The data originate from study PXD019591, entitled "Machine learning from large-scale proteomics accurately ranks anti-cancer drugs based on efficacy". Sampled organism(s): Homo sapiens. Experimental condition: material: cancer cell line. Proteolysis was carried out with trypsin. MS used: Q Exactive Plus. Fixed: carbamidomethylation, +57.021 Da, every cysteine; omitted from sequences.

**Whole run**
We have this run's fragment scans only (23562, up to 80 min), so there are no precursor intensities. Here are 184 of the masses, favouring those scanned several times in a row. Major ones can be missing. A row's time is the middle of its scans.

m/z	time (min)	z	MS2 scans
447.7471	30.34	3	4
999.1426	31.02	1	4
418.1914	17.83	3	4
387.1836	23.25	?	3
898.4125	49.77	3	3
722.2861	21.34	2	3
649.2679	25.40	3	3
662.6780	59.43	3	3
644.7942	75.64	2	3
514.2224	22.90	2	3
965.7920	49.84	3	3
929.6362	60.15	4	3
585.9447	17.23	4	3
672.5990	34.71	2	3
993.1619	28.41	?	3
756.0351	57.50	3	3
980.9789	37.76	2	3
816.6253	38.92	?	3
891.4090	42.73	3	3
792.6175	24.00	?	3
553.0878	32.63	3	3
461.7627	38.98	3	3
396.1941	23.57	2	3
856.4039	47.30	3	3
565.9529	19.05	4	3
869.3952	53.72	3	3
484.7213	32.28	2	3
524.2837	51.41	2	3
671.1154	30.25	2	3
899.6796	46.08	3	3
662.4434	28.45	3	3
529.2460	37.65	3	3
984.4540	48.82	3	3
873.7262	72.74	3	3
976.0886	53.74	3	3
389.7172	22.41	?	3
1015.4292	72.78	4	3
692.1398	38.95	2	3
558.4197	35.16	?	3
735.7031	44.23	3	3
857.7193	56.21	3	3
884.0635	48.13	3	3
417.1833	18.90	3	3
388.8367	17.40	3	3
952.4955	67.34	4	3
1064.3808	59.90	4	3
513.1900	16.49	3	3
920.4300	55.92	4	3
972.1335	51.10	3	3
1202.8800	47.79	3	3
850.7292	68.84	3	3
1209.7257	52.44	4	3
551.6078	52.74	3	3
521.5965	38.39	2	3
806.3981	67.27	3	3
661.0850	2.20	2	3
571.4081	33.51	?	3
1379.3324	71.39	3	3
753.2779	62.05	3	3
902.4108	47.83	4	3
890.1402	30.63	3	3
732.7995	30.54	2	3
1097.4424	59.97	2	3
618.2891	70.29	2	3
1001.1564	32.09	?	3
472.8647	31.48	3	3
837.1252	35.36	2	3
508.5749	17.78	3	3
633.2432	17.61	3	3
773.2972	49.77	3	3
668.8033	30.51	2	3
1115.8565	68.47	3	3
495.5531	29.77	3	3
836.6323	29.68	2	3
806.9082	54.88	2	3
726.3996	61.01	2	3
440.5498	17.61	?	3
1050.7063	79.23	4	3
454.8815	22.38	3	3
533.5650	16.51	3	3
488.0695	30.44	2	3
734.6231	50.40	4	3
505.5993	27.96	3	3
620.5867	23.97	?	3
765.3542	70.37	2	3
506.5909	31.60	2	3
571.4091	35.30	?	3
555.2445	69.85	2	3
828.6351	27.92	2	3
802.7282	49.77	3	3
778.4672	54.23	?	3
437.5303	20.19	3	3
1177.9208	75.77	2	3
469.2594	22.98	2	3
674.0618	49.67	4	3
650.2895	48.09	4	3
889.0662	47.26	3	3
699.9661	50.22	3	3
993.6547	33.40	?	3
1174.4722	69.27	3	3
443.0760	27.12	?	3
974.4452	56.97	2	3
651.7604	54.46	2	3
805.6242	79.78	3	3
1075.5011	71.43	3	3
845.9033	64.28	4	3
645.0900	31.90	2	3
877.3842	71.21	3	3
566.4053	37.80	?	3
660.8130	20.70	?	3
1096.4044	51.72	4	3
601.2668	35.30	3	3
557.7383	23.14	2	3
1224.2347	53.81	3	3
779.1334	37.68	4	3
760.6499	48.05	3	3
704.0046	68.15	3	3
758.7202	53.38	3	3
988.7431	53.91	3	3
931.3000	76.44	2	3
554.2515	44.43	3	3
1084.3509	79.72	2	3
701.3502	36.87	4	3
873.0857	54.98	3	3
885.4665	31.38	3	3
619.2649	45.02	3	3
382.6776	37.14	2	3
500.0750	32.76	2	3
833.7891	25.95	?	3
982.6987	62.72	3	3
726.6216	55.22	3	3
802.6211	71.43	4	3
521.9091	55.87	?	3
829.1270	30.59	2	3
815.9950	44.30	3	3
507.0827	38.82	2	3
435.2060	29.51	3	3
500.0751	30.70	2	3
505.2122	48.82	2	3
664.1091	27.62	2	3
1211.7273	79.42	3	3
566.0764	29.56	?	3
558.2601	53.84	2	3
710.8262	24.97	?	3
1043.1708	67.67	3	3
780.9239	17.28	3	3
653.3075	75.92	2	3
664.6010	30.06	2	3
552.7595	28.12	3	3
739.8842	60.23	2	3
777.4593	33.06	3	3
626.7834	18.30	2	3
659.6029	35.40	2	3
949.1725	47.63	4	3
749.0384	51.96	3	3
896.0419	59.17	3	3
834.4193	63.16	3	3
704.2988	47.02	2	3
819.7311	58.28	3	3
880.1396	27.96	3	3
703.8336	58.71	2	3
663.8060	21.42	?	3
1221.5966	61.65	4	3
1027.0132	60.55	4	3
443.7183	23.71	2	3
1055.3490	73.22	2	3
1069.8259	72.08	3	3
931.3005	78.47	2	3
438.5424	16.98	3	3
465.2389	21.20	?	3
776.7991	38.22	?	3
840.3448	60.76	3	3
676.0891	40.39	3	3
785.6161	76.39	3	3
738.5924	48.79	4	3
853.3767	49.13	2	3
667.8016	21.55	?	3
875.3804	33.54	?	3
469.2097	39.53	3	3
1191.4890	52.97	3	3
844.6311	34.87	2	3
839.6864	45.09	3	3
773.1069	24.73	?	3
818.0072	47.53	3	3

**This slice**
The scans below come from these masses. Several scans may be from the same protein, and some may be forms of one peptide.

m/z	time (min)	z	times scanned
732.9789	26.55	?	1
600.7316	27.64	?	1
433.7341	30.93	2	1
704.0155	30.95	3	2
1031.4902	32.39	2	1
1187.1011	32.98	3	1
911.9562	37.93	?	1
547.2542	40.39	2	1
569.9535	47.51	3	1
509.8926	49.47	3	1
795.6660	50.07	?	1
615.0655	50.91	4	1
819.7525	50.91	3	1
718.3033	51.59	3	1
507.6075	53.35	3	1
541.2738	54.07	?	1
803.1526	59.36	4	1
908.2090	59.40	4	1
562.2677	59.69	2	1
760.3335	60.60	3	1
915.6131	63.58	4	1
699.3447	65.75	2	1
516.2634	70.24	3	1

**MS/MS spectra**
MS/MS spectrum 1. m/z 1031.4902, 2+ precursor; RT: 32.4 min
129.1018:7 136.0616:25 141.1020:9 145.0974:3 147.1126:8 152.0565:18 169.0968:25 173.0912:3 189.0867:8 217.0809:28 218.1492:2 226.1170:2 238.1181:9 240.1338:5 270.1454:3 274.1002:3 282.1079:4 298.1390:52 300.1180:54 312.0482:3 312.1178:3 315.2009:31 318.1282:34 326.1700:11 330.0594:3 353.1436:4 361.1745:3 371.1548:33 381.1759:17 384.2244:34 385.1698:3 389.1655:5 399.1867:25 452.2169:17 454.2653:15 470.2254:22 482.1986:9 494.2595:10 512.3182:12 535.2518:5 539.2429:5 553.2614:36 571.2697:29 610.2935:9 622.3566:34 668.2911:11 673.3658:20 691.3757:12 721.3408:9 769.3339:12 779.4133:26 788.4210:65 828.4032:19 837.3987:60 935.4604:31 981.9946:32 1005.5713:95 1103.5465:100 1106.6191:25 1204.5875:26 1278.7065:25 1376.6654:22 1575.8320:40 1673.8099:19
Interpreted peaks: 147.1126 [y1 +K], 218.1492 [y2 +A], 315.2009 [y3 +P], 482.1986 [y4 +S(ph)], 610.2935 [y5 +K], 935.4604 [y8 +PVE], 1103.5465 [y10 +PA], 1204.5875 [y11 +T], 1376.6654 [y13 +TA], 1673.8099 [y16 +PAE], 217.0809 [b2 +SE], 318.1282 [b3 +T], 389.1655 [b4 +A], 129.1018 [y1-H2O], 384.2244 [y4-H3PO4], 512.3182 [y5-H3PO4], 1005.5713 [y10-H3PO4], 1106.6191 [y11-H3PO4], 1278.7065 [y13-H3PO4], 1575.8320 [y16-H3PO4], 788.4210 [y16-H3PO4++], 828.4032 [y16-H2O++], 300.1180 [b3-H2O], 371.1548 [b4-H2O], 539.2429 [b6-H2O], 668.2911 [b7-H2O], 769.3339 [b8-H2O], 189.0867 [a2], 141.1020 [int. AP-CO], 145.0974 [int. TA-CO], 169.0968 [int. AP], 173.0912 [int. TA], 240.1338 [int. APA], 270.1454 [int. TAP], 298.1390 [int. PAE], 326.1700 [int. PVE], 399.1867 [int. ETAP], 454.2653 [int. PVEK], 470.2254 [int. PAETA], 494.2595 [int. PAPVE], 571.2697 [int. PAETAT], 622.3566 [int. PAPVEK]
Candidate: SETAPAETATPAPVEKS(ph)PAK (confidence 0.99)
Protein: Histone H1.5 (H1-5, P16401)

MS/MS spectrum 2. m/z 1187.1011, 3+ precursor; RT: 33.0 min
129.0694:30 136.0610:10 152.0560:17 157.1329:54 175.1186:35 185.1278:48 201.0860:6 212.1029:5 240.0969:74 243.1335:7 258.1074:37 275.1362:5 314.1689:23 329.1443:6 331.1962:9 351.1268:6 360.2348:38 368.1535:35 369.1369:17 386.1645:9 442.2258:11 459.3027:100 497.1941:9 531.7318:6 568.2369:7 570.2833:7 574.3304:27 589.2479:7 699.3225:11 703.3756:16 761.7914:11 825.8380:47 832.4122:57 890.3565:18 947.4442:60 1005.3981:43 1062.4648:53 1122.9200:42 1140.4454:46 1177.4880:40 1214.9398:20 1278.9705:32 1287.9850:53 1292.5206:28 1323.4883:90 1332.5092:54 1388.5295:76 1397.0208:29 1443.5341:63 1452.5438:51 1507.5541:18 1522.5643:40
Interpreted peaks: 175.1186 [y1 +R], 360.2348 [y3 +GK], 459.3027 [y4 +V], 574.3304 [y5 +D], 703.3756 [y6 +E], 832.4122 [y7 +E], 947.4442 [y8 +D], 1062.4648 [y9 +D], 531.7318 [y9++], 1177.4880 [y10 +D], 589.2479 [y10++], 1292.5206 [y11 +D], 1522.5643 [y13 +DD], 761.7914 [y13++], 825.8380 [y14++ +K], 890.3565 [y15++ +E], 1005.3981 [y17++ +TE], 185.1278 [b2 +AL], 314.1689 [b3 +E], 442.2258 [b4 +Q], 570.2833 [b5 +Q], 699.3225 [b6 +E], 157.1329 [a2], 201.0860 [int. EA], 240.0969 [int. EQ-H2O], 243.1335 [int. LE], 258.1074 [int. EQ], 329.1443 [int. QEA], 368.1535 [int. EQQ-H2O], 386.1645 [int. EQQ]
Candidate: ALEQQEAES(ph)DS(ph)SDTEEKDDDDDDEEDVGKR (confidence 0.45); ALEQQEAES(ph)DSS(ph)DTEEKDDDDDDEEDVGKR (confidence 0.30); ALEQQEAESDS(ph)S(ph)DTEEKDDDDDDEEDVGKR (confidence 0.20)
These differ only in where the modification sits.
Protein: Protein MAK16 homolog (MAK16, Q9BXY0)

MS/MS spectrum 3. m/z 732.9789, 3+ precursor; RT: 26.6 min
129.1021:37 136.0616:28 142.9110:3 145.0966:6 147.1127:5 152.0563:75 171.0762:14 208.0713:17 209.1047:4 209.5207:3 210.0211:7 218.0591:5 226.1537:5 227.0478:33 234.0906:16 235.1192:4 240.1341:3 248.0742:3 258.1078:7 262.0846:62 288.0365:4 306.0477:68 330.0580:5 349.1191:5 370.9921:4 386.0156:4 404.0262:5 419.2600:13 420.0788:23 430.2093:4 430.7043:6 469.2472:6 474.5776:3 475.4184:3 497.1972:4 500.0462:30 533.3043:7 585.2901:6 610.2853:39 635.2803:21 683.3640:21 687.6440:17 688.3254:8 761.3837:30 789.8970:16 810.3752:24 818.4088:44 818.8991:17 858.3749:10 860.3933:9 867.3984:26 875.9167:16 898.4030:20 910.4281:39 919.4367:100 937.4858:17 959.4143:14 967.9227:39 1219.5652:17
Interpreted peaks: 147.1127 [y1 +K], 419.2600 [y4 +SGK], 533.3043 [y5 +N], 898.4030 [y8 +S(ph)PT], 1219.5652 [y11 +LAH], 610.2853 [y11++], 810.3752 [y15++], 867.3984 [y17++ +GG], 262.0846 [b2 +TC], 349.1191 [b3 +S], 129.1021 [y1-H2O], 937.4858 [y9-H3PO4], 469.2472 [y9-H3PO4++], 761.3837 [y15-H3PO4++], 789.8970 [y16-H3PO4++], 818.4088 [y17-H3PO4++], 875.9167 [y18-H3PO4++], 919.4367 [y19-H3PO4++], 959.4143 [y19-H2O++], 234.0906 [a2], 209.1047 [int. AH], 585.2901 [int. PSSELA]
Candidate: TCSDGGPSSELAHS(ph)PTNSGKK (confidence 0.95)
Protein: Inactive tyrosine-protein kinase PRAG1 (PRAG1, Q86YV5)

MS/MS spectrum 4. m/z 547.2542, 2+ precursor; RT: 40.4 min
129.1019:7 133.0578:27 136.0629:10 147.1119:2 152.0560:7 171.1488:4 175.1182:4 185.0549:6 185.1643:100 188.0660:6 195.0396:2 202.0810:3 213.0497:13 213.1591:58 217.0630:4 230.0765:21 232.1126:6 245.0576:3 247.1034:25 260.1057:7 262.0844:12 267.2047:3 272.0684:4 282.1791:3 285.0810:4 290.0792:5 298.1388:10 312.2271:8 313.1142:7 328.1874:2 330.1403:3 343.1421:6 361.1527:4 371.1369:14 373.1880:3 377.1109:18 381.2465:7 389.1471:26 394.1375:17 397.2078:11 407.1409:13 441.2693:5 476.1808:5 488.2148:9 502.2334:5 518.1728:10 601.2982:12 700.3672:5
Interpreted peaks: 247.1034 [y2 +NN], 394.1375 [y3 +M(ox)], 213.1591 [b2 +LV], 312.2271 [b3 +V], 441.2693 [b4 +E], 601.2982 [b5 +C], 700.3672 [b6 +V], 230.0765 [y2-NH3], 330.1403 [y3-CH4SO], 377.1109 [y3-NH3], 476.1808 [y4-NH3], 185.1643 [a2], 232.1126 [int. CV-CO], 260.1057 [int. CV], 262.0844 [int. M(ox)N], 272.0684 [int. EC-H2O], 290.0792 [int. EC], 328.1874 [int. VVE], 361.1527 [int. VM(ox)N], 371.1369 [int. VEC-H2O], 389.1471 [int. VEC], 407.1409 [int. CVM(ox)], 488.2148 [int. VVEC]
Candidate: LVVECVM(ox)NN (confidence 0.99)
Protein: Fatty acid-binding protein 5 (FABP5, Q01469)

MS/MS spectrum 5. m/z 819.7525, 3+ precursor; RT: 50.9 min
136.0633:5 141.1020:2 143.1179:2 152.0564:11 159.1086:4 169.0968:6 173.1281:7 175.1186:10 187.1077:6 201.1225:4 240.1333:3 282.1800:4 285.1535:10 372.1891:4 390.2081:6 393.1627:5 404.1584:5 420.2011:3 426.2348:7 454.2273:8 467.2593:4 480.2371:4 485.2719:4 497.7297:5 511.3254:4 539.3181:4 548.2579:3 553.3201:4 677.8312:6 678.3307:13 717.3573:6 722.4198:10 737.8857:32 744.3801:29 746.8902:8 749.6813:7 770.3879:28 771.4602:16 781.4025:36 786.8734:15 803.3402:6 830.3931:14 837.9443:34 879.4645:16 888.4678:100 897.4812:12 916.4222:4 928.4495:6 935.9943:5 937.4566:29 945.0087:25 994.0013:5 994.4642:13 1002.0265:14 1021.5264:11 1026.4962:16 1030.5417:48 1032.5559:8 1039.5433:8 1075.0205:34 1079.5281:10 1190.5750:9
Interpreted peaks: 175.1186 [y1 +R], 420.2011 [y3 +MN], 548.2579 [y4 +Q], 744.3801 [y6 +PV], 786.8734 [y13++], 830.3931 [y14++ +S], 937.4566 [y16++ +TL], 994.0013 [y17++ +I], 1079.5281 [y19++ +GN], 187.1077 [b2 +VS], 737.8857 [y13-H3PO4++], 781.4025 [y14-H3PO4++], 837.9443 [y15-H3PO4++], 888.4678 [y16-H3PO4++], 928.4495 [y16-H2O++], 945.0087 [y17-H3PO4++], 1002.0265 [y18-H3PO4++], 1030.5417 [y19-H3PO4++], 169.0968 [b2-H2O], 282.1800 [b3-H2O], 454.2273 [b5-NH3], 173.1281 [int. SI-CO], 201.1225 [int. SI], 285.1535 [int. IGN], 372.1891 [int. SIGN]
Candidate: VSIGNITLSPAISRHS(ph)PVQMNR (confidence 0.90); VSIGNITLSPAIS(ph)RHSPVQMNR (confidence 0.10)
These differ only in where the modification sits.
Protein: F-BAR domain only protein 2 (FCHO2, Q0JRZ9)

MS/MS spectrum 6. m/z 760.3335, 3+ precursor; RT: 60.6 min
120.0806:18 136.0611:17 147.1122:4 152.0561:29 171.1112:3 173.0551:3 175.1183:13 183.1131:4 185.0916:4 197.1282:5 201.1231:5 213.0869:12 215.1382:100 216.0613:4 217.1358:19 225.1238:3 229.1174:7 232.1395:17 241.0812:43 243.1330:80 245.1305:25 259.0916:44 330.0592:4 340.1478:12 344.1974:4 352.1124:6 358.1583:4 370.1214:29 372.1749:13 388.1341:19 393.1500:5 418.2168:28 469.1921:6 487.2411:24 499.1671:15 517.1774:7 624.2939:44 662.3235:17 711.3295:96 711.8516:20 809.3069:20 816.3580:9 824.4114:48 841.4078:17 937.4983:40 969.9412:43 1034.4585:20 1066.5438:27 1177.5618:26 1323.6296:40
Interpreted peaks: 175.1183 [y1 +R], 232.1395 [y2 +G], 418.2168 [y3 +W], 809.3069 [y6 +SHS(ph)], 243.1330 [b2 +IE], 372.1749 [b3 +E], 487.2411 [y4-H3PO4], 624.2939 [y5-H3PO4], 711.3295 [y6-H3PO4], 824.4114 [y7-H3PO4], 937.4983 [y8-H3PO4], 1066.5438 [y9-H3PO4], 1323.6296 [y11-H3PO4], 662.3235 [y11-H3PO4++], 711.8516 [y12-H3PO4++], 816.3580 [y13-H2O++], 969.9412 [y16-H3PO4++], 1034.4585 [y17-H3PO4++], 225.1238 [b2-H2O], 215.1382 [a2], 183.1131 [int. LS-H2O], 201.1231 [int. LS], 229.1174 [int. EV], 241.0812 [int. EE-H2O], 259.0916 [int. EE], 340.1478 [int. EEV-H2O], 358.1583 [int. EEV], 370.1214 [int. EEE-H2O], 388.1341 [int. EEE], 517.1774 [int. EEEE]
Candidate: IEEEEEVEQELLSHS(ph)WGR (confidence 0.98)
Protein: Inactive tyrosine-protein kinase PRAG1 (PRAG1, Q86YV5)

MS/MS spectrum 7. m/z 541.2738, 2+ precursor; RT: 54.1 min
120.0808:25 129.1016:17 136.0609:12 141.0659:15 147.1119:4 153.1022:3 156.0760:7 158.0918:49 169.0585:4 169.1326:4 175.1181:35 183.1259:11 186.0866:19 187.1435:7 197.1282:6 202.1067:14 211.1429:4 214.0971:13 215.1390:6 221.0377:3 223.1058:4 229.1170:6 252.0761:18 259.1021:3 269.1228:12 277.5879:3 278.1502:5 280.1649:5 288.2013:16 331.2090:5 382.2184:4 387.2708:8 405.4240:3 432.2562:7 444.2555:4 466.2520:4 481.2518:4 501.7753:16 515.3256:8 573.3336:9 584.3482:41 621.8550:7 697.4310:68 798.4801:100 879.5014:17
Interpreted peaks: 175.1181 [y1 +R], 288.2013 [y2 +L], 387.2708 [y3 +V], 515.3256 [y4 +Q], 186.0866 [b2 +NA], 584.3482 [y5-H3PO4], 697.4310 [y6-H3PO4], 798.4801 [y7-H3PO4], 169.0585 [b2-NH3], 269.1228 [b3-H2O], 158.0918 [a2], 187.1435 [int. TL-CO], 197.1282 [int. TL-H2O], 215.1390 [int. TL]
Candidate: NATLS(ph)QVLR (confidence 0.99)
Protein: Protein FAM114A2 (FAM114A2, Q9NRY5)

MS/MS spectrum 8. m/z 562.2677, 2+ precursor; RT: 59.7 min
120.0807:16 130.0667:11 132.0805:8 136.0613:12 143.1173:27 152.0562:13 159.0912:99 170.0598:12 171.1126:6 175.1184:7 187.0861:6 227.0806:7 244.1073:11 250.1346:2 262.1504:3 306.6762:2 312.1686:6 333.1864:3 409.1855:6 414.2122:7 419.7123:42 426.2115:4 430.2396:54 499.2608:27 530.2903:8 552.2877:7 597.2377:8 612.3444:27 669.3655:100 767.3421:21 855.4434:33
Interpreted peaks: 175.1184 [y1 +R], 262.1504 [y2 +S], 333.1864 [y3 +A], 430.2396 [y4 +P], 597.2377 [y5 +S(ph)], 767.3421 [y7 +GL], 171.1126 [b2 +GL], 414.2122 [b4 +WG], 499.2608 [y5-H3PO4], 250.1346 [y5-H3PO4++], 612.3444 [y6-H3PO4], 306.6762 [y6-H3PO4++], 669.3655 [y7-H3PO4], 855.4434 [y8-H3PO4], 143.1173 [a2], 244.1073 [int. WG], 159.0912 [immonium W]
Candidate: GLWGLS(ph)PASR (confidence 0.99)
Protein: Isoform 6 of Splicing factor 1 (SF1, Q15637-6)

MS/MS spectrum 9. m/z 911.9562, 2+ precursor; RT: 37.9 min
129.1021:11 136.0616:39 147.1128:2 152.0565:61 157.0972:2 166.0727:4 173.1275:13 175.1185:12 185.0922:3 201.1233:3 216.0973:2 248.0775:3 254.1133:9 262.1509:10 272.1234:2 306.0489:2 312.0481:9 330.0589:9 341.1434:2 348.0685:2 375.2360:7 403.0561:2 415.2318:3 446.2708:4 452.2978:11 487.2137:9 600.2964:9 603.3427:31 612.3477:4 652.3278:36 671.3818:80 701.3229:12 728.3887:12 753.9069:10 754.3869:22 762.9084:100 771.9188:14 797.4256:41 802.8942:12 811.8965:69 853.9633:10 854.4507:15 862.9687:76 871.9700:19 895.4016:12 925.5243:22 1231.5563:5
Interpreted peaks: 175.1185 [y1 +R], 262.1509 [y2 +S], 375.2360 [y3 +I], 446.2708 [y4 +A], 671.3818 [y6 +PQ], 895.4016 [y8 +GS(ph)], 811.8965 [y15++], 201.1233 [b2 +SL], 797.4256 [y8-H3PO4], 925.5243 [y9-H3PO4], 762.9084 [y15-H3PO4++], 802.8942 [y15-H2O++], 173.1275 [a2], 862.9687 [parent-H3PO4++], 157.0972 [int. PS-CO], 185.0922 [int. PS], 216.0973 [int. SQ], 254.1133 [int. PSS-H2O], 272.1234 [int. PSS], 487.2137 [int. PSSSQ], 600.2964 [int. PSSSQL]
Candidate: SLPSSSQLKGS(ph)PQAISR (confidence 0.99)
Protein: Protein ELYS (AHCTF1, Q8WYP5)

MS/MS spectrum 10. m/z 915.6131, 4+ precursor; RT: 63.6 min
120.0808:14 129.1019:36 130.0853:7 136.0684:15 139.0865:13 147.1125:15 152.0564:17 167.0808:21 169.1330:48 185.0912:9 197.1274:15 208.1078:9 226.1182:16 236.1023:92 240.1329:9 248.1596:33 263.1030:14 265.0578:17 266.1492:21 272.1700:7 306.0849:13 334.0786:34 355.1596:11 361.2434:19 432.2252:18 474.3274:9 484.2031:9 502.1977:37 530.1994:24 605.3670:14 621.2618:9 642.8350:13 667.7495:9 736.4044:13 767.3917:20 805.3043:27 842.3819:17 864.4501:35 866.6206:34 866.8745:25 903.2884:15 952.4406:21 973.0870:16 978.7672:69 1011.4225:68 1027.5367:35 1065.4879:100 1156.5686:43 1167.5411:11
Interpreted peaks: 147.1125 [y1 +K], 248.1596 [y2 +T], 361.2434 [y3 +L], 474.3274 [y4 +L], 605.3670 [y5 +M], 736.4044 [y6 +M], 1027.5367 [y8 +YQ], 1156.5686 [y9 +E], 642.8350 [y10++ +K], 952.4406 [y15++], 1065.4879 [y17++ +PE], 1011.4225 [y24+++], 265.0578 [b2 +S(ph)P], 129.1019 [y1-H2O], 130.0853 [y1-NH3], 167.0808 [b2-H3PO4], 334.0786 [b3-H3PO4], 530.1994 [b5-H3PO4], 169.1330 [int. PV-CO], 197.1274 [int. PV], 226.1182 [int. PQ], 355.1596 [int. PQE], 484.2031 [int. PQEE], 621.2618 [int. PQEEH]
Candidate: S(ph)PS(ph)PVPQEEHS(ph)DPEMTEEEKEYQMMLLTK (confidence 0.95)
Protein: Arginine/serine-rich protein PNISR (PNISR, Q8TF01)

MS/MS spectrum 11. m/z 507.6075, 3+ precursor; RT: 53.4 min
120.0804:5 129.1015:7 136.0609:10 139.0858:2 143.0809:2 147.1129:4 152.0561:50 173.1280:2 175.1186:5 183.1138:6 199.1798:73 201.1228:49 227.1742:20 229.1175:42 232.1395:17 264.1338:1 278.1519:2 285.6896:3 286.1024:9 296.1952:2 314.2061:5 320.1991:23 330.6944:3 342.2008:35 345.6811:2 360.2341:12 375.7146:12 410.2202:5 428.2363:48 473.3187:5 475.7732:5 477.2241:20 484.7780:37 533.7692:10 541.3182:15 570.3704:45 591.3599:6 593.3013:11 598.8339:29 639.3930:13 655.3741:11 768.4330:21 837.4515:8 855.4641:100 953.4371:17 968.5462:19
Interpreted peaks: 175.1186 [y1 +R], 232.1395 [y2 +G], 360.2341 [y3 +K], 473.3187 [y4 +I], 570.3704 [y5 +P], 285.6896 [y5++], 953.4371 [y8 +SES(ph)], 477.2241 [y8++], 533.7692 [y9++ +I], 227.1742 [b2 +IL], 342.2008 [b3 +D], 639.3930 [y6-H3PO4], 320.1991 [y6-H3PO4++], 768.4330 [y7-H3PO4], 855.4641 [y8-H3PO4], 428.2363 [y8-H3PO4++], 968.5462 [y9-H3PO4], 484.7780 [y9-H3PO4++], 541.3182 [y10-H3PO4++], 598.8339 [y11-H3PO4++], 655.3741 [y12-H3PO4++], 199.1798 [a2], 314.2061 [a3], 173.1280 [int. IS-CO], 183.1138 [int. IS-H2O], 201.1228 [int. IS], 229.1175 [int. LD]
Candidate: ILDLISES(ph)PIKGR (confidence 0.99)
Protein: Heterogeneous nuclear ribonucleoprotein K (HNRNPK, P61978)

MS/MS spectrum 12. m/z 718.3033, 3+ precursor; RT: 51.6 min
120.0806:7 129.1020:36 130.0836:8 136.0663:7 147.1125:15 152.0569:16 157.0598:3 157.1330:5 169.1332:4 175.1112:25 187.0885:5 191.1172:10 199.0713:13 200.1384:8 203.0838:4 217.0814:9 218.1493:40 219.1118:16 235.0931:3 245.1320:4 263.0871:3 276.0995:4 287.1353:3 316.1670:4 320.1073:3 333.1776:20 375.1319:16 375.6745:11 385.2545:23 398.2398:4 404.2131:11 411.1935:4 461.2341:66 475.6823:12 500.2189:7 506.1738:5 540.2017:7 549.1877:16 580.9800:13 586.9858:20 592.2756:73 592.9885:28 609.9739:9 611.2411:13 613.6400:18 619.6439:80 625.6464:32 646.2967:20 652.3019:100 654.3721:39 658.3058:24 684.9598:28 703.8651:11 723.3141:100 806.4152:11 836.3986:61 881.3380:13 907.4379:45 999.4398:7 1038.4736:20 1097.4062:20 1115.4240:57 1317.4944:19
Interpreted peaks: 147.1125 [y1 +K], 218.1493 [y2 +A], 333.1776 [y3 +D], 404.2131 [y4 +A], 461.2341 [y5 +G], 592.2756 [y6 +M], 723.3141 [y7 +M], 836.3986 [y8 +I], 907.4379 [y9 +A], 1038.4736 [y10 +M], 611.2411 [b5], 1115.4240 [b10], 1317.4944 [b12 +MA], 129.1020 [y1-H2O], 200.1384 [y2-H2O], 398.2398 [b4-H3PO4], 881.3380 [b8-H2O], 1097.4062 [b10-H2O], 199.0713 [int. SE-H2O], 203.0838 [int. MA], 217.0814 [int. SE], 235.0931 [int. MM-CO], 245.1320 [int. IM], 263.0871 [int. MM], 316.1670 [int. MAI], 320.1073 [int. MMG], 375.1319 [int. MGAD]
Candidate: KSS(ph)LDSNSSEMAIMMGADAK (confidence 0.50); KS(ph)SLDSNSSEMAIMMGADAK (confidence 0.40)
These differ only in where the modification sits.
Protein: DENN domain-containing protein 4C (DENND4C, Q5VZ89)

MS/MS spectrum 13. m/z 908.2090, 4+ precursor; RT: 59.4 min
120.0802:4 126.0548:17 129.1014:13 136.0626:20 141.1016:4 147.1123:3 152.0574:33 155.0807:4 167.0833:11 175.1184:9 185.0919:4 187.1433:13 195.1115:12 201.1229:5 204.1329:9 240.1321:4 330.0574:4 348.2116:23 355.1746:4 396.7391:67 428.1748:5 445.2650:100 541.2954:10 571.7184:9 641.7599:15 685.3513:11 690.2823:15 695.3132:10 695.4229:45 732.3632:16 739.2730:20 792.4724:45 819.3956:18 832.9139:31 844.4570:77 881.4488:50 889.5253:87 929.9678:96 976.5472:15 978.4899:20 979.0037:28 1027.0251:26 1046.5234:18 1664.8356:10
Interpreted peaks: 175.1184 [y1 +R], 695.4229 [y7], 348.2116 [y7++], 792.4724 [y8 +P], 396.7391 [y8++], 889.5253 [y9 +P], 445.2650 [y9++], 976.5472 [y10 +S], 1664.8356 [y31++], 832.9139 [y31++++], 979.0037 [b18-H3PO4++], 187.1433 [a2], 185.0919 [int. SP], 195.1115 [int. PP], 201.1229 [int. VT], 240.1321 [int. PAA], 120.0802 [immonium F]
Candidate: LTSGKLS(ph)GINEIPRPFS(ph)PPVTSNTSPPPAAPLAR (confidence 0.20); LTS(ph)GKLSGINEIPRPFS(ph)PPVTSNTSPPPAAPLAR (confidence 0.15); LT(ph)SGKLSGINEIPRPFS(ph)PPVTSNTSPPPAAPLAR (confidence 0.10)
These differ only in where the modification sits.
Protein: F-BAR domain only protein 2 (FCHO2, Q0JRZ9), if the peptide is right

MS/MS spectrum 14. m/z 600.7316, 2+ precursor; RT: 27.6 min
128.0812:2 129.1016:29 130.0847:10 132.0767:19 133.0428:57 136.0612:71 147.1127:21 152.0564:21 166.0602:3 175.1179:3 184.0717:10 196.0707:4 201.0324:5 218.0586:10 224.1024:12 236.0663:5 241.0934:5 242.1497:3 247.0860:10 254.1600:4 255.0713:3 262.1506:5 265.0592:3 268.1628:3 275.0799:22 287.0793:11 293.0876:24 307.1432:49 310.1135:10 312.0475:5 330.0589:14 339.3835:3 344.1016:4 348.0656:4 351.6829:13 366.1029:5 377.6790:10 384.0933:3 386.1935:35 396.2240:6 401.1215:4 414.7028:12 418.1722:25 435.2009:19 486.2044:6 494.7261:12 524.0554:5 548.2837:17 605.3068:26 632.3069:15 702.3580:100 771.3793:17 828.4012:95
Interpreted peaks: 147.1127 [y1 +K], 307.1432 [y2 +C], 435.2009 [y3 +Q], 548.2837 [y4 +L], 605.3068 [y5 +G], 702.3580 [y6 +P], 351.6829 [y6++], 275.0799 [b3 +GGC], 129.1016 [y1-H2O], 130.0847 [y1-NH3], 418.1722 [y3-NH3], 771.3793 [y7-H3PO4], 386.1935 [y7-H3PO4++], 828.4012 [y8-H3PO4], 414.7028 [y8-H3PO4++], 401.1215 [b5-H3PO4], 247.0860 [a3], 218.0586 [int. GC], 242.1497 [int. LQ], 265.0592 [int. S(ph)P], 268.1628 [int. PGL], 396.2240 [int. PGLQ], 133.0428 [immonium C(cam)]
Candidate: GGCGS(ph)PGLQCK (confidence 0.99)
Protein: Inactive tyrosine-protein kinase PRAG1 (PRAG1, Q86YV5)

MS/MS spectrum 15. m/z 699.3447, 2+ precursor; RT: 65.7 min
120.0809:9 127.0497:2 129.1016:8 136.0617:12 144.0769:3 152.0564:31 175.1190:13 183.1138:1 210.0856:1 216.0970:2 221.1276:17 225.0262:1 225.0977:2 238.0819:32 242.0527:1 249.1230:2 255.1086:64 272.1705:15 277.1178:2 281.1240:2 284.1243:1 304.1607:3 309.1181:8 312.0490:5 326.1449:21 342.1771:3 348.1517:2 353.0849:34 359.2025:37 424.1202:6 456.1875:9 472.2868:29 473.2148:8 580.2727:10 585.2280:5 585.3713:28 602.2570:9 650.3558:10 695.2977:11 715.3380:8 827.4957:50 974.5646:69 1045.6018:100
Interpreted peaks: 175.1190 [y1 +R], 272.1705 [y2 +P], 359.2025 [y3 +S], 472.2868 [y4 +L], 585.3713 [y5 +I], 827.4957 [y7 +EL], 974.5646 [y8 +F], 1045.6018 [y9 +A], 225.0262 [b2 +S(ph)G], 353.0849 [b3 +Q], 424.1202 [b4 +A], 342.1771 [y3-NH3], 127.0497 [b2-H3PO4], 255.1086 [b3-H3PO4], 326.1449 [b4-H3PO4], 473.2148 [b5-H3PO4], 602.2570 [b6-H3PO4], 715.3380 [b7-H3PO4], 650.3558 [parent-H3PO4++], 249.1230 [int. FE-CO], 277.1178 [int. FE], 348.1517 [int. AFE], 120.0809 [immonium F]
Candidate: S(ph)GQAFELILSPR (confidence 0.99)
Protein: Stathmin (STMN1, P16949)

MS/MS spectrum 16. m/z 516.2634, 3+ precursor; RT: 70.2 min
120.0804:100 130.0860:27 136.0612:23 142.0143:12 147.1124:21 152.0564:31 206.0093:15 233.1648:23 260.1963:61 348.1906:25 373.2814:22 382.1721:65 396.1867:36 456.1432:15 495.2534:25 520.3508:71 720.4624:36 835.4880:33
Interpreted peaks: 147.1124 [y1 +K], 260.1963 [y2 +L], 373.2814 [y3 +I], 520.3508 [y4 +F], 720.4624 [y6 +SL], 835.4880 [y7 +D], 130.0860 [y1-NH3], 348.1906 [int. SLF], 120.0804 [immonium F]
Candidate: VS(ph)SSGLTDSLFILK (confidence 0.30); VSS(ph)SGLTDSLFILK (confidence 0.30); VSSS(ph)GLTDSLFILK (confidence 0.25)
These differ only in where the modification sits.
Protein: DENN domain-containing protein 1B (DENND1B, Q6P3S1)

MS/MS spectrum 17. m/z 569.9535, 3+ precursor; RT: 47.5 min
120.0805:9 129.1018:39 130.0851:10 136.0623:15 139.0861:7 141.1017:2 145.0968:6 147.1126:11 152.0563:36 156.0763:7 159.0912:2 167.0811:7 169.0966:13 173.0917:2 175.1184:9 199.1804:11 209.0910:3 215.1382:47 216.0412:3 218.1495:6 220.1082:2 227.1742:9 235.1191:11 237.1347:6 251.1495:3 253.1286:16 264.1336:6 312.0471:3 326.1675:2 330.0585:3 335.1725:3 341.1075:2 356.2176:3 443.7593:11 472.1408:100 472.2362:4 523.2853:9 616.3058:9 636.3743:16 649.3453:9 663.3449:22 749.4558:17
Interpreted peaks: 147.1126 [y1 +K], 218.1495 [y2 +A], 523.2853 [y5 +TGF], 636.3743 [y6 +L], 749.4558 [y7 +I], 443.7593 [y8++ +H], 129.1018 [y1-H2O], 130.0851 [y1-NH3], 649.3453 [y13-H3PO4++], 120.0805 [immonium F]
Candidate: KSPS(ph)AGDVHILTGFAK (confidence 0.55); KS(ph)PSAGDVHILTGFAK (confidence 0.35)
These differ only in where the modification sits.
Protein: Phosphatidylinositide phosphatase SAC2 (INPP5F, Q9Y2H2)

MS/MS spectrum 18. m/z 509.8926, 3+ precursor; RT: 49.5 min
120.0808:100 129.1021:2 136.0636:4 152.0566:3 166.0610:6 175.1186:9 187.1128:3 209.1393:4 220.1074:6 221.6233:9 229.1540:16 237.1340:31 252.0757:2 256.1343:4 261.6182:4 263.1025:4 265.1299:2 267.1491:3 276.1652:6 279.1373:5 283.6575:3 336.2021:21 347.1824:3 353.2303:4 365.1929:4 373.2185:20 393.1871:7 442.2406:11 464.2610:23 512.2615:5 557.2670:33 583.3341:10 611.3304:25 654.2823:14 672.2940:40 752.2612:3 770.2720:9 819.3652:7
Interpreted peaks: 175.1186 [y1 +R], 276.1652 [y2 +T], 373.2185 [y3 +P], 187.1128 [y3++], 770.2720 [y6 +DDS(ph)], 237.1340 [b2 +VH], 336.2021 [b3 +V], 464.2610 [b4 +Q], 611.3304 [b5 +F], 442.2406 [y4-H3PO4], 221.6233 [y4-H3PO4++], 557.2670 [y5-H3PO4], 279.1373 [y5-H3PO4++], 672.2940 [y6-H3PO4], 752.2612 [y6-H2O], 819.3652 [y7-H3PO4], 209.1393 [a2], 583.3341 [a5], 263.1025 [int. FD], 365.1929 [int. HVQ], 512.2615 [int. HVQF], 120.0808 [immonium F]
Candidate: VHVQFFDDS(ph)PTR (confidence 0.99)
Protein: DNA mismatch repair protein Msh6 (MSH6, P52701)

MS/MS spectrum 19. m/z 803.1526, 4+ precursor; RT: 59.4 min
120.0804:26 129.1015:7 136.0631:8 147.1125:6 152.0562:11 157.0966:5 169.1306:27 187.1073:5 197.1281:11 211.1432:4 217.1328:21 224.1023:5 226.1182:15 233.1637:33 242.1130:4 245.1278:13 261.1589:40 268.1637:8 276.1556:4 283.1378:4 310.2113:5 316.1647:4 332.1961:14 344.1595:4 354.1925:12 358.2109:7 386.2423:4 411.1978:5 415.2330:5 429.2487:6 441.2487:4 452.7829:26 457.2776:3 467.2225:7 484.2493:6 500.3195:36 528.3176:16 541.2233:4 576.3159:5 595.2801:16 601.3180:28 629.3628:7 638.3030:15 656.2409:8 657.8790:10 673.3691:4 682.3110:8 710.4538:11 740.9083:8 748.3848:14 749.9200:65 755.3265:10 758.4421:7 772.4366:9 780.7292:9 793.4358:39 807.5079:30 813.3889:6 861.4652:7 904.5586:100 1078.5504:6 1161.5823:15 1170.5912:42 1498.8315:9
Interpreted peaks: 147.1125 [y1 +K], 500.3195 [y4 +PQK], 710.4538 [y6 +PL], 807.5079 [y7 +P], 904.5586 [y8 +P], 452.7829 [y8++], 629.3628 [y11++ +PQQ], 657.8790 [y12++ +G], 1498.8315 [y14 +PS], 749.9200 [y14++], 793.4358 [y15++ +S], 813.3889 [y23+++], 261.1589 [b2 +LF], 332.1961 [b3 +A], 429.2487 [b4 +P], 528.3176 [b5 +V], 772.4366 [b7 +PF], 129.1015 [y1-H2O], 386.2423 [y3-NH3], 740.9083 [y14-H2O++], 1078.5504 [y21-H3PO4++], 1170.5912 [y23-H3PO4++], 233.1637 [a2], 187.1073 [int. VS], 197.1281 [int. PV], 211.1432 [int. PL], 217.1328 [int. PF-CO], 224.1023 [int. PSG-H2O], 226.1182 [int. PQ], 242.1130 [int. PSG], 245.1278 [int. PF], 268.1637 [int. APV], 283.1378 [int. GPQ], 316.1647 [int. FAP], 411.1978 [int. GPQQ], 415.2330 [int. FAPV], 441.2487 [int. PVPF], 467.2225 [int. PSGPQ], 595.2801 [int. PSGPQQ], 120.0804 [immonium F]
Candidate: LFAPVPFPSGS(ph)TEDVSPSGPQQPPPLPQKK (confidence 0.60); LFAPVPFPSGST(ph)EDVSPSGPQQPPPLPQKK (confidence 0.30); LFAPVPFPS(ph)GSTEDVSPSGPQQPPPLPQKK (confidence 0.05)
These differ only in where the modification sits.
Protein: Inactive tyrosine-protein kinase PRAG1 (PRAG1, Q86YV5)

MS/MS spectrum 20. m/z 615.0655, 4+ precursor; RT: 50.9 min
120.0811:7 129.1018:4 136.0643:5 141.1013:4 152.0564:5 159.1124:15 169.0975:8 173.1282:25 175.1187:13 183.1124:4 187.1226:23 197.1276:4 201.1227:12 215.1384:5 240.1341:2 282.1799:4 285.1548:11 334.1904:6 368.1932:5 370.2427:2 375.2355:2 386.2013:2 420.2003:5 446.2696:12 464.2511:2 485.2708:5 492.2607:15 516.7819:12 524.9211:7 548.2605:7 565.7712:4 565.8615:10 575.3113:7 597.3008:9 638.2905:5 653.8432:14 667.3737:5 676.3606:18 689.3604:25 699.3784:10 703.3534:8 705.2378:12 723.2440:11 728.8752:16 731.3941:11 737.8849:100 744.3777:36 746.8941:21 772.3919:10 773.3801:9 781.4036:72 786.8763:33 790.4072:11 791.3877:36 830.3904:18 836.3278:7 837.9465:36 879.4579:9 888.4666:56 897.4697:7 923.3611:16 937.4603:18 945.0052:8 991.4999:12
Same neutral mass as scan 5, at another charge and at about the same time. The peaks in common include scan 5's y1, y3, y4, y6, y13++, y14++ and y16++.
Interpreted peaks: 175.1187 [y1 +R], 420.2003 [y3 +MN], 548.2605 [y4 +Q], 744.3777 [y6 +PV], 786.8763 [y13++], 524.9211 [y13+++], 830.3904 [y14++ +S], 937.4603 [y16++ +TL], 597.3008 [y10-H3PO4++], 653.8432 [y11-H3PO4++], 689.3604 [y12-H3PO4++], 737.8849 [y13-H3PO4++], 781.4036 [y14-H3PO4++], 837.9465 [y15-H3PO4++], 888.4666 [y16-H3PO4++], 945.0052 [y17-H3PO4++], 169.0975 [b2-H2O], 282.1799 [b3-H2O], 667.3737 [b7-H2O], 159.1124 [a2], 173.1282 [int. SI-CO], 183.1124 [int. SI-H2O], 197.1276 [int. PV], 201.1227 [int. SI], 215.1384 [int. IT], 285.1548 [int. IGN], 386.2013 [int. GNIT]
Candidate: VSIGNITLSPAISRHS(ph)PVQMNR (confidence 0.80); VSIGNITLSPAIS(ph)RHSPVQMNR (confidence 0.15)
These differ only in where the modification sits.
Protein: F-BAR domain only protein 2 (FCHO2, Q0JRZ9)

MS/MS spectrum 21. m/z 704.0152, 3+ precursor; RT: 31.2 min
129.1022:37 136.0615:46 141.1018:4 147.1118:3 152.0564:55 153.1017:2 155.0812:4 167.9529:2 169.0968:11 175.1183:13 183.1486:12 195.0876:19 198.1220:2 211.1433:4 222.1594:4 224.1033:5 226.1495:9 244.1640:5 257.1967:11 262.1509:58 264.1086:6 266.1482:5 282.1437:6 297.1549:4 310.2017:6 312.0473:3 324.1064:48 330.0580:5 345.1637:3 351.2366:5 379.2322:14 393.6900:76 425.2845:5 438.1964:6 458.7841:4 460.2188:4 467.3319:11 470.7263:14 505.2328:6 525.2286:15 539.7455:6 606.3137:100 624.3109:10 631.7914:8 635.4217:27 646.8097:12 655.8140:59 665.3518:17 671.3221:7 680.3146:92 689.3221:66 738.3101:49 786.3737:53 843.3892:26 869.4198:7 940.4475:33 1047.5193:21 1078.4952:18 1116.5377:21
Interpreted peaks: 175.1183 [y1 +R], 262.1509 [y2 +S], 505.2328 [y4 +QD], 689.3221 [y6 +PS], 345.1637 [y6++], 786.3737 [y7 +P], 393.6900 [y7++], 843.3892 [y8 +G], 940.4475 [y9 +P], 470.7263 [y9++], 738.3101 [y14++], 257.1967 [b2 +KK], 129.1022 [b2++], 425.2845 [b4 +PA], 635.4217 [b6 +PL], 458.7841 [b9++ +PPS], 141.1018 [int. PA-CO], 155.0812 [int. PG], 169.0968 [int. PA], 183.1486 [int. PL-CO], 211.1433 [int. PL], 266.1482 [int. PAP], 282.1437 [int. PPS], 379.2322 [int. PAPL], 525.2286 [int. PPSQD]
Candidate: KKPAPLPPSSS(ph)PGPPSQDSR (confidence 0.65); KKPAPLPPSS(ph)SPGPPSQDSR (confidence 0.30); KKPAPLPPS(ph)SSPGPPSQDSR (confidence 0.05)
These differ only in where the modification sits.
Protein: MICAL-like protein 1 (MICALL1, Q8N3F8)

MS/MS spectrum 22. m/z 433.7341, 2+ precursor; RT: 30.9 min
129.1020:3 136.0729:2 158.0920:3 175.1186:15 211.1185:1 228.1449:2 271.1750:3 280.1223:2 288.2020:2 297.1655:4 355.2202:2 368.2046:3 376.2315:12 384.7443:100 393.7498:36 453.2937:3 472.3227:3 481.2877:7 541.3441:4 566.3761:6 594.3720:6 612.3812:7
Interpreted peaks: 175.1186 [y1 +R], 288.2020 [y2 +L], 472.3227 [y4 +AI], 228.1449 [b2 +RA], 158.0920 [y1-NH3], 271.1750 [y2-NH3], 541.3441 [y5-H3PO4], 612.3812 [y6-H3PO4], 211.1185 [b2-NH3], 297.1655 [b3-H3PO4], 368.2046 [b4-H3PO4], 481.2877 [b5-H3PO4], 594.3720 [b6-H3PO4], 384.7443 [parent-H3PO4++]
Candidate: RAS(ph)AILR (confidence 0.98)
Protein: Large ribosomal subunit protein eL28 (RPL28, P46779)

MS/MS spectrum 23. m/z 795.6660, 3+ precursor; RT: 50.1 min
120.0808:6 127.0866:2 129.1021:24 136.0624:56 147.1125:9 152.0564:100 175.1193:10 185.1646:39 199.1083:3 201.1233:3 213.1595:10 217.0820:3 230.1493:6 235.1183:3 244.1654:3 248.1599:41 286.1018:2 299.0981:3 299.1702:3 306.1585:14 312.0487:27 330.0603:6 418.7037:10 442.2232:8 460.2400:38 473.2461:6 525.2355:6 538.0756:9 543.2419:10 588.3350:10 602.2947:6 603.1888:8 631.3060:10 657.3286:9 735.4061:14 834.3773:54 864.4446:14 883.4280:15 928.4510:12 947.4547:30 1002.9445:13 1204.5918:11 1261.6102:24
Interpreted peaks: 147.1125 [y1 +K], 248.1599 [y2 +T], 460.2400 [y4 +PD], 588.3350 [y5 +K], 735.4061 [y6 +F], 864.4446 [y7 +E], 213.1595 [b2 +VI], 129.1021 [y1-H2O], 230.1493 [y2-H2O], 1204.5918 [y11-H3PO4], 1261.6102 [y12-H3PO4], 631.3060 [y12-H3PO4++], 185.1646 [a2], 120.0808 [immonium F]
Candidate: VIS(ph)DSESDIGGS(ph)DVEFKPDTK (confidence 0.45); VISDS(ph)ESDIGGS(ph)DVEFKPDTK (confidence 0.25); VISDSES(ph)DIGGS(ph)DVEFKPDTK (confidence 0.15)
These differ only in where the modification sits.
Protein: DNA mismatch repair protein Msh6 (MSH6, P52701)

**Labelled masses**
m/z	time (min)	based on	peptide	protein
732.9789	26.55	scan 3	TCSDGGPSSELAHS(ph)PTNSGKK	PRAG1
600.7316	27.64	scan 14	GGCGS(ph)PGLQCK	PRAG1
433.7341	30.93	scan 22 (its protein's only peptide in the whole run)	RAS(ph)AILR	RPL28 (rests on one peptide)
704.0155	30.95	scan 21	KKPAPLPPSSS(ph)PGPPSQDSR (site uncertain)	MICALL1
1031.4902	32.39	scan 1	SETAPAETATPAPVEKS(ph)PAK	H1-5
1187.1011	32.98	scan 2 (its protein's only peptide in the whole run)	ALEQQEAES(ph)DS(ph)SDTEEKDDDDDDEEDVGKR (site uncertain)	MAK16 (rests on one peptide)
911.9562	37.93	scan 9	SLPSSSQLKGS(ph)PQAISR	AHCTF1
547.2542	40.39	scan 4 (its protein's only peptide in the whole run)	LVVECVM(ox)NN	FABP5 (rests on one peptide)
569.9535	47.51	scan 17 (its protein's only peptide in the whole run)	KSPS(ph)AGDVHILTGFAK (site uncertain)	INPP5F (rests on one peptide)
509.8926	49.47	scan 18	VHVQFFDDS(ph)PTR	MSH6
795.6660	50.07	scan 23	VIS(ph)DSESDIGGS(ph)DVEFKPDTK (site uncertain)	MSH6
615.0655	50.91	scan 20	VSIGNITLSPAISRHS(ph)PVQMNR (site uncertain)	FCHO2
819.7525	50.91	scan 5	VSIGNITLSPAISRHS(ph)PVQMNR (site uncertain)	FCHO2
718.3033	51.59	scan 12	KSS(ph)LDSNSSEMAIMMGADAK (site uncertain)	DENND4C
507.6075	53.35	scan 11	ILDLISES(ph)PIKGR	HNRNPK
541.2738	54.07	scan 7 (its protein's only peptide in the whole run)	NATLS(ph)QVLR	FAM114A2 (rests on one peptide)
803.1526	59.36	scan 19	LFAPVPFPSGS(ph)TEDVSPSGPQQPPPLPQKK (site uncertain)	PRAG1
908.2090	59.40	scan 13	LTSGKLS(ph)GINEIPRPFS(ph)PPVTSNTSPPPAAPLAR (only a guess)	FCHO2, if the peptide is right
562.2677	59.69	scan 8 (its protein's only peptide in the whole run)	GLWGLS(ph)PASR	SF1 (rests on one peptide)
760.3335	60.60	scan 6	IEEEEEVEQELLSHS(ph)WGR	PRAG1
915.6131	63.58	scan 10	S(ph)PS(ph)PVPQEEHS(ph)DPEMTEEEKEYQMMLLTK	PNISR
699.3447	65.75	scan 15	S(ph)GQAFELILSPR	STMN1
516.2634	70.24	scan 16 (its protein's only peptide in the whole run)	VS(ph)SSGLTDSLFILK (site uncertain)	DENND1B (rests on one peptide)

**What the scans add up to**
- Scans 3, 6, 14 and 19: 4 peptides of Inactive tyrosine-protein kinase PRAG1 (PRAG1, Q86YV5). These scans cover residues 639-656, 769-819 and 903-913 of its 1406 residues.
- Scans 18 and 23: 2 peptides of DNA mismatch repair protein Msh6 (MSH6, P52701). These scans cover residues 129-140 and 250-270 of its 1360 residues.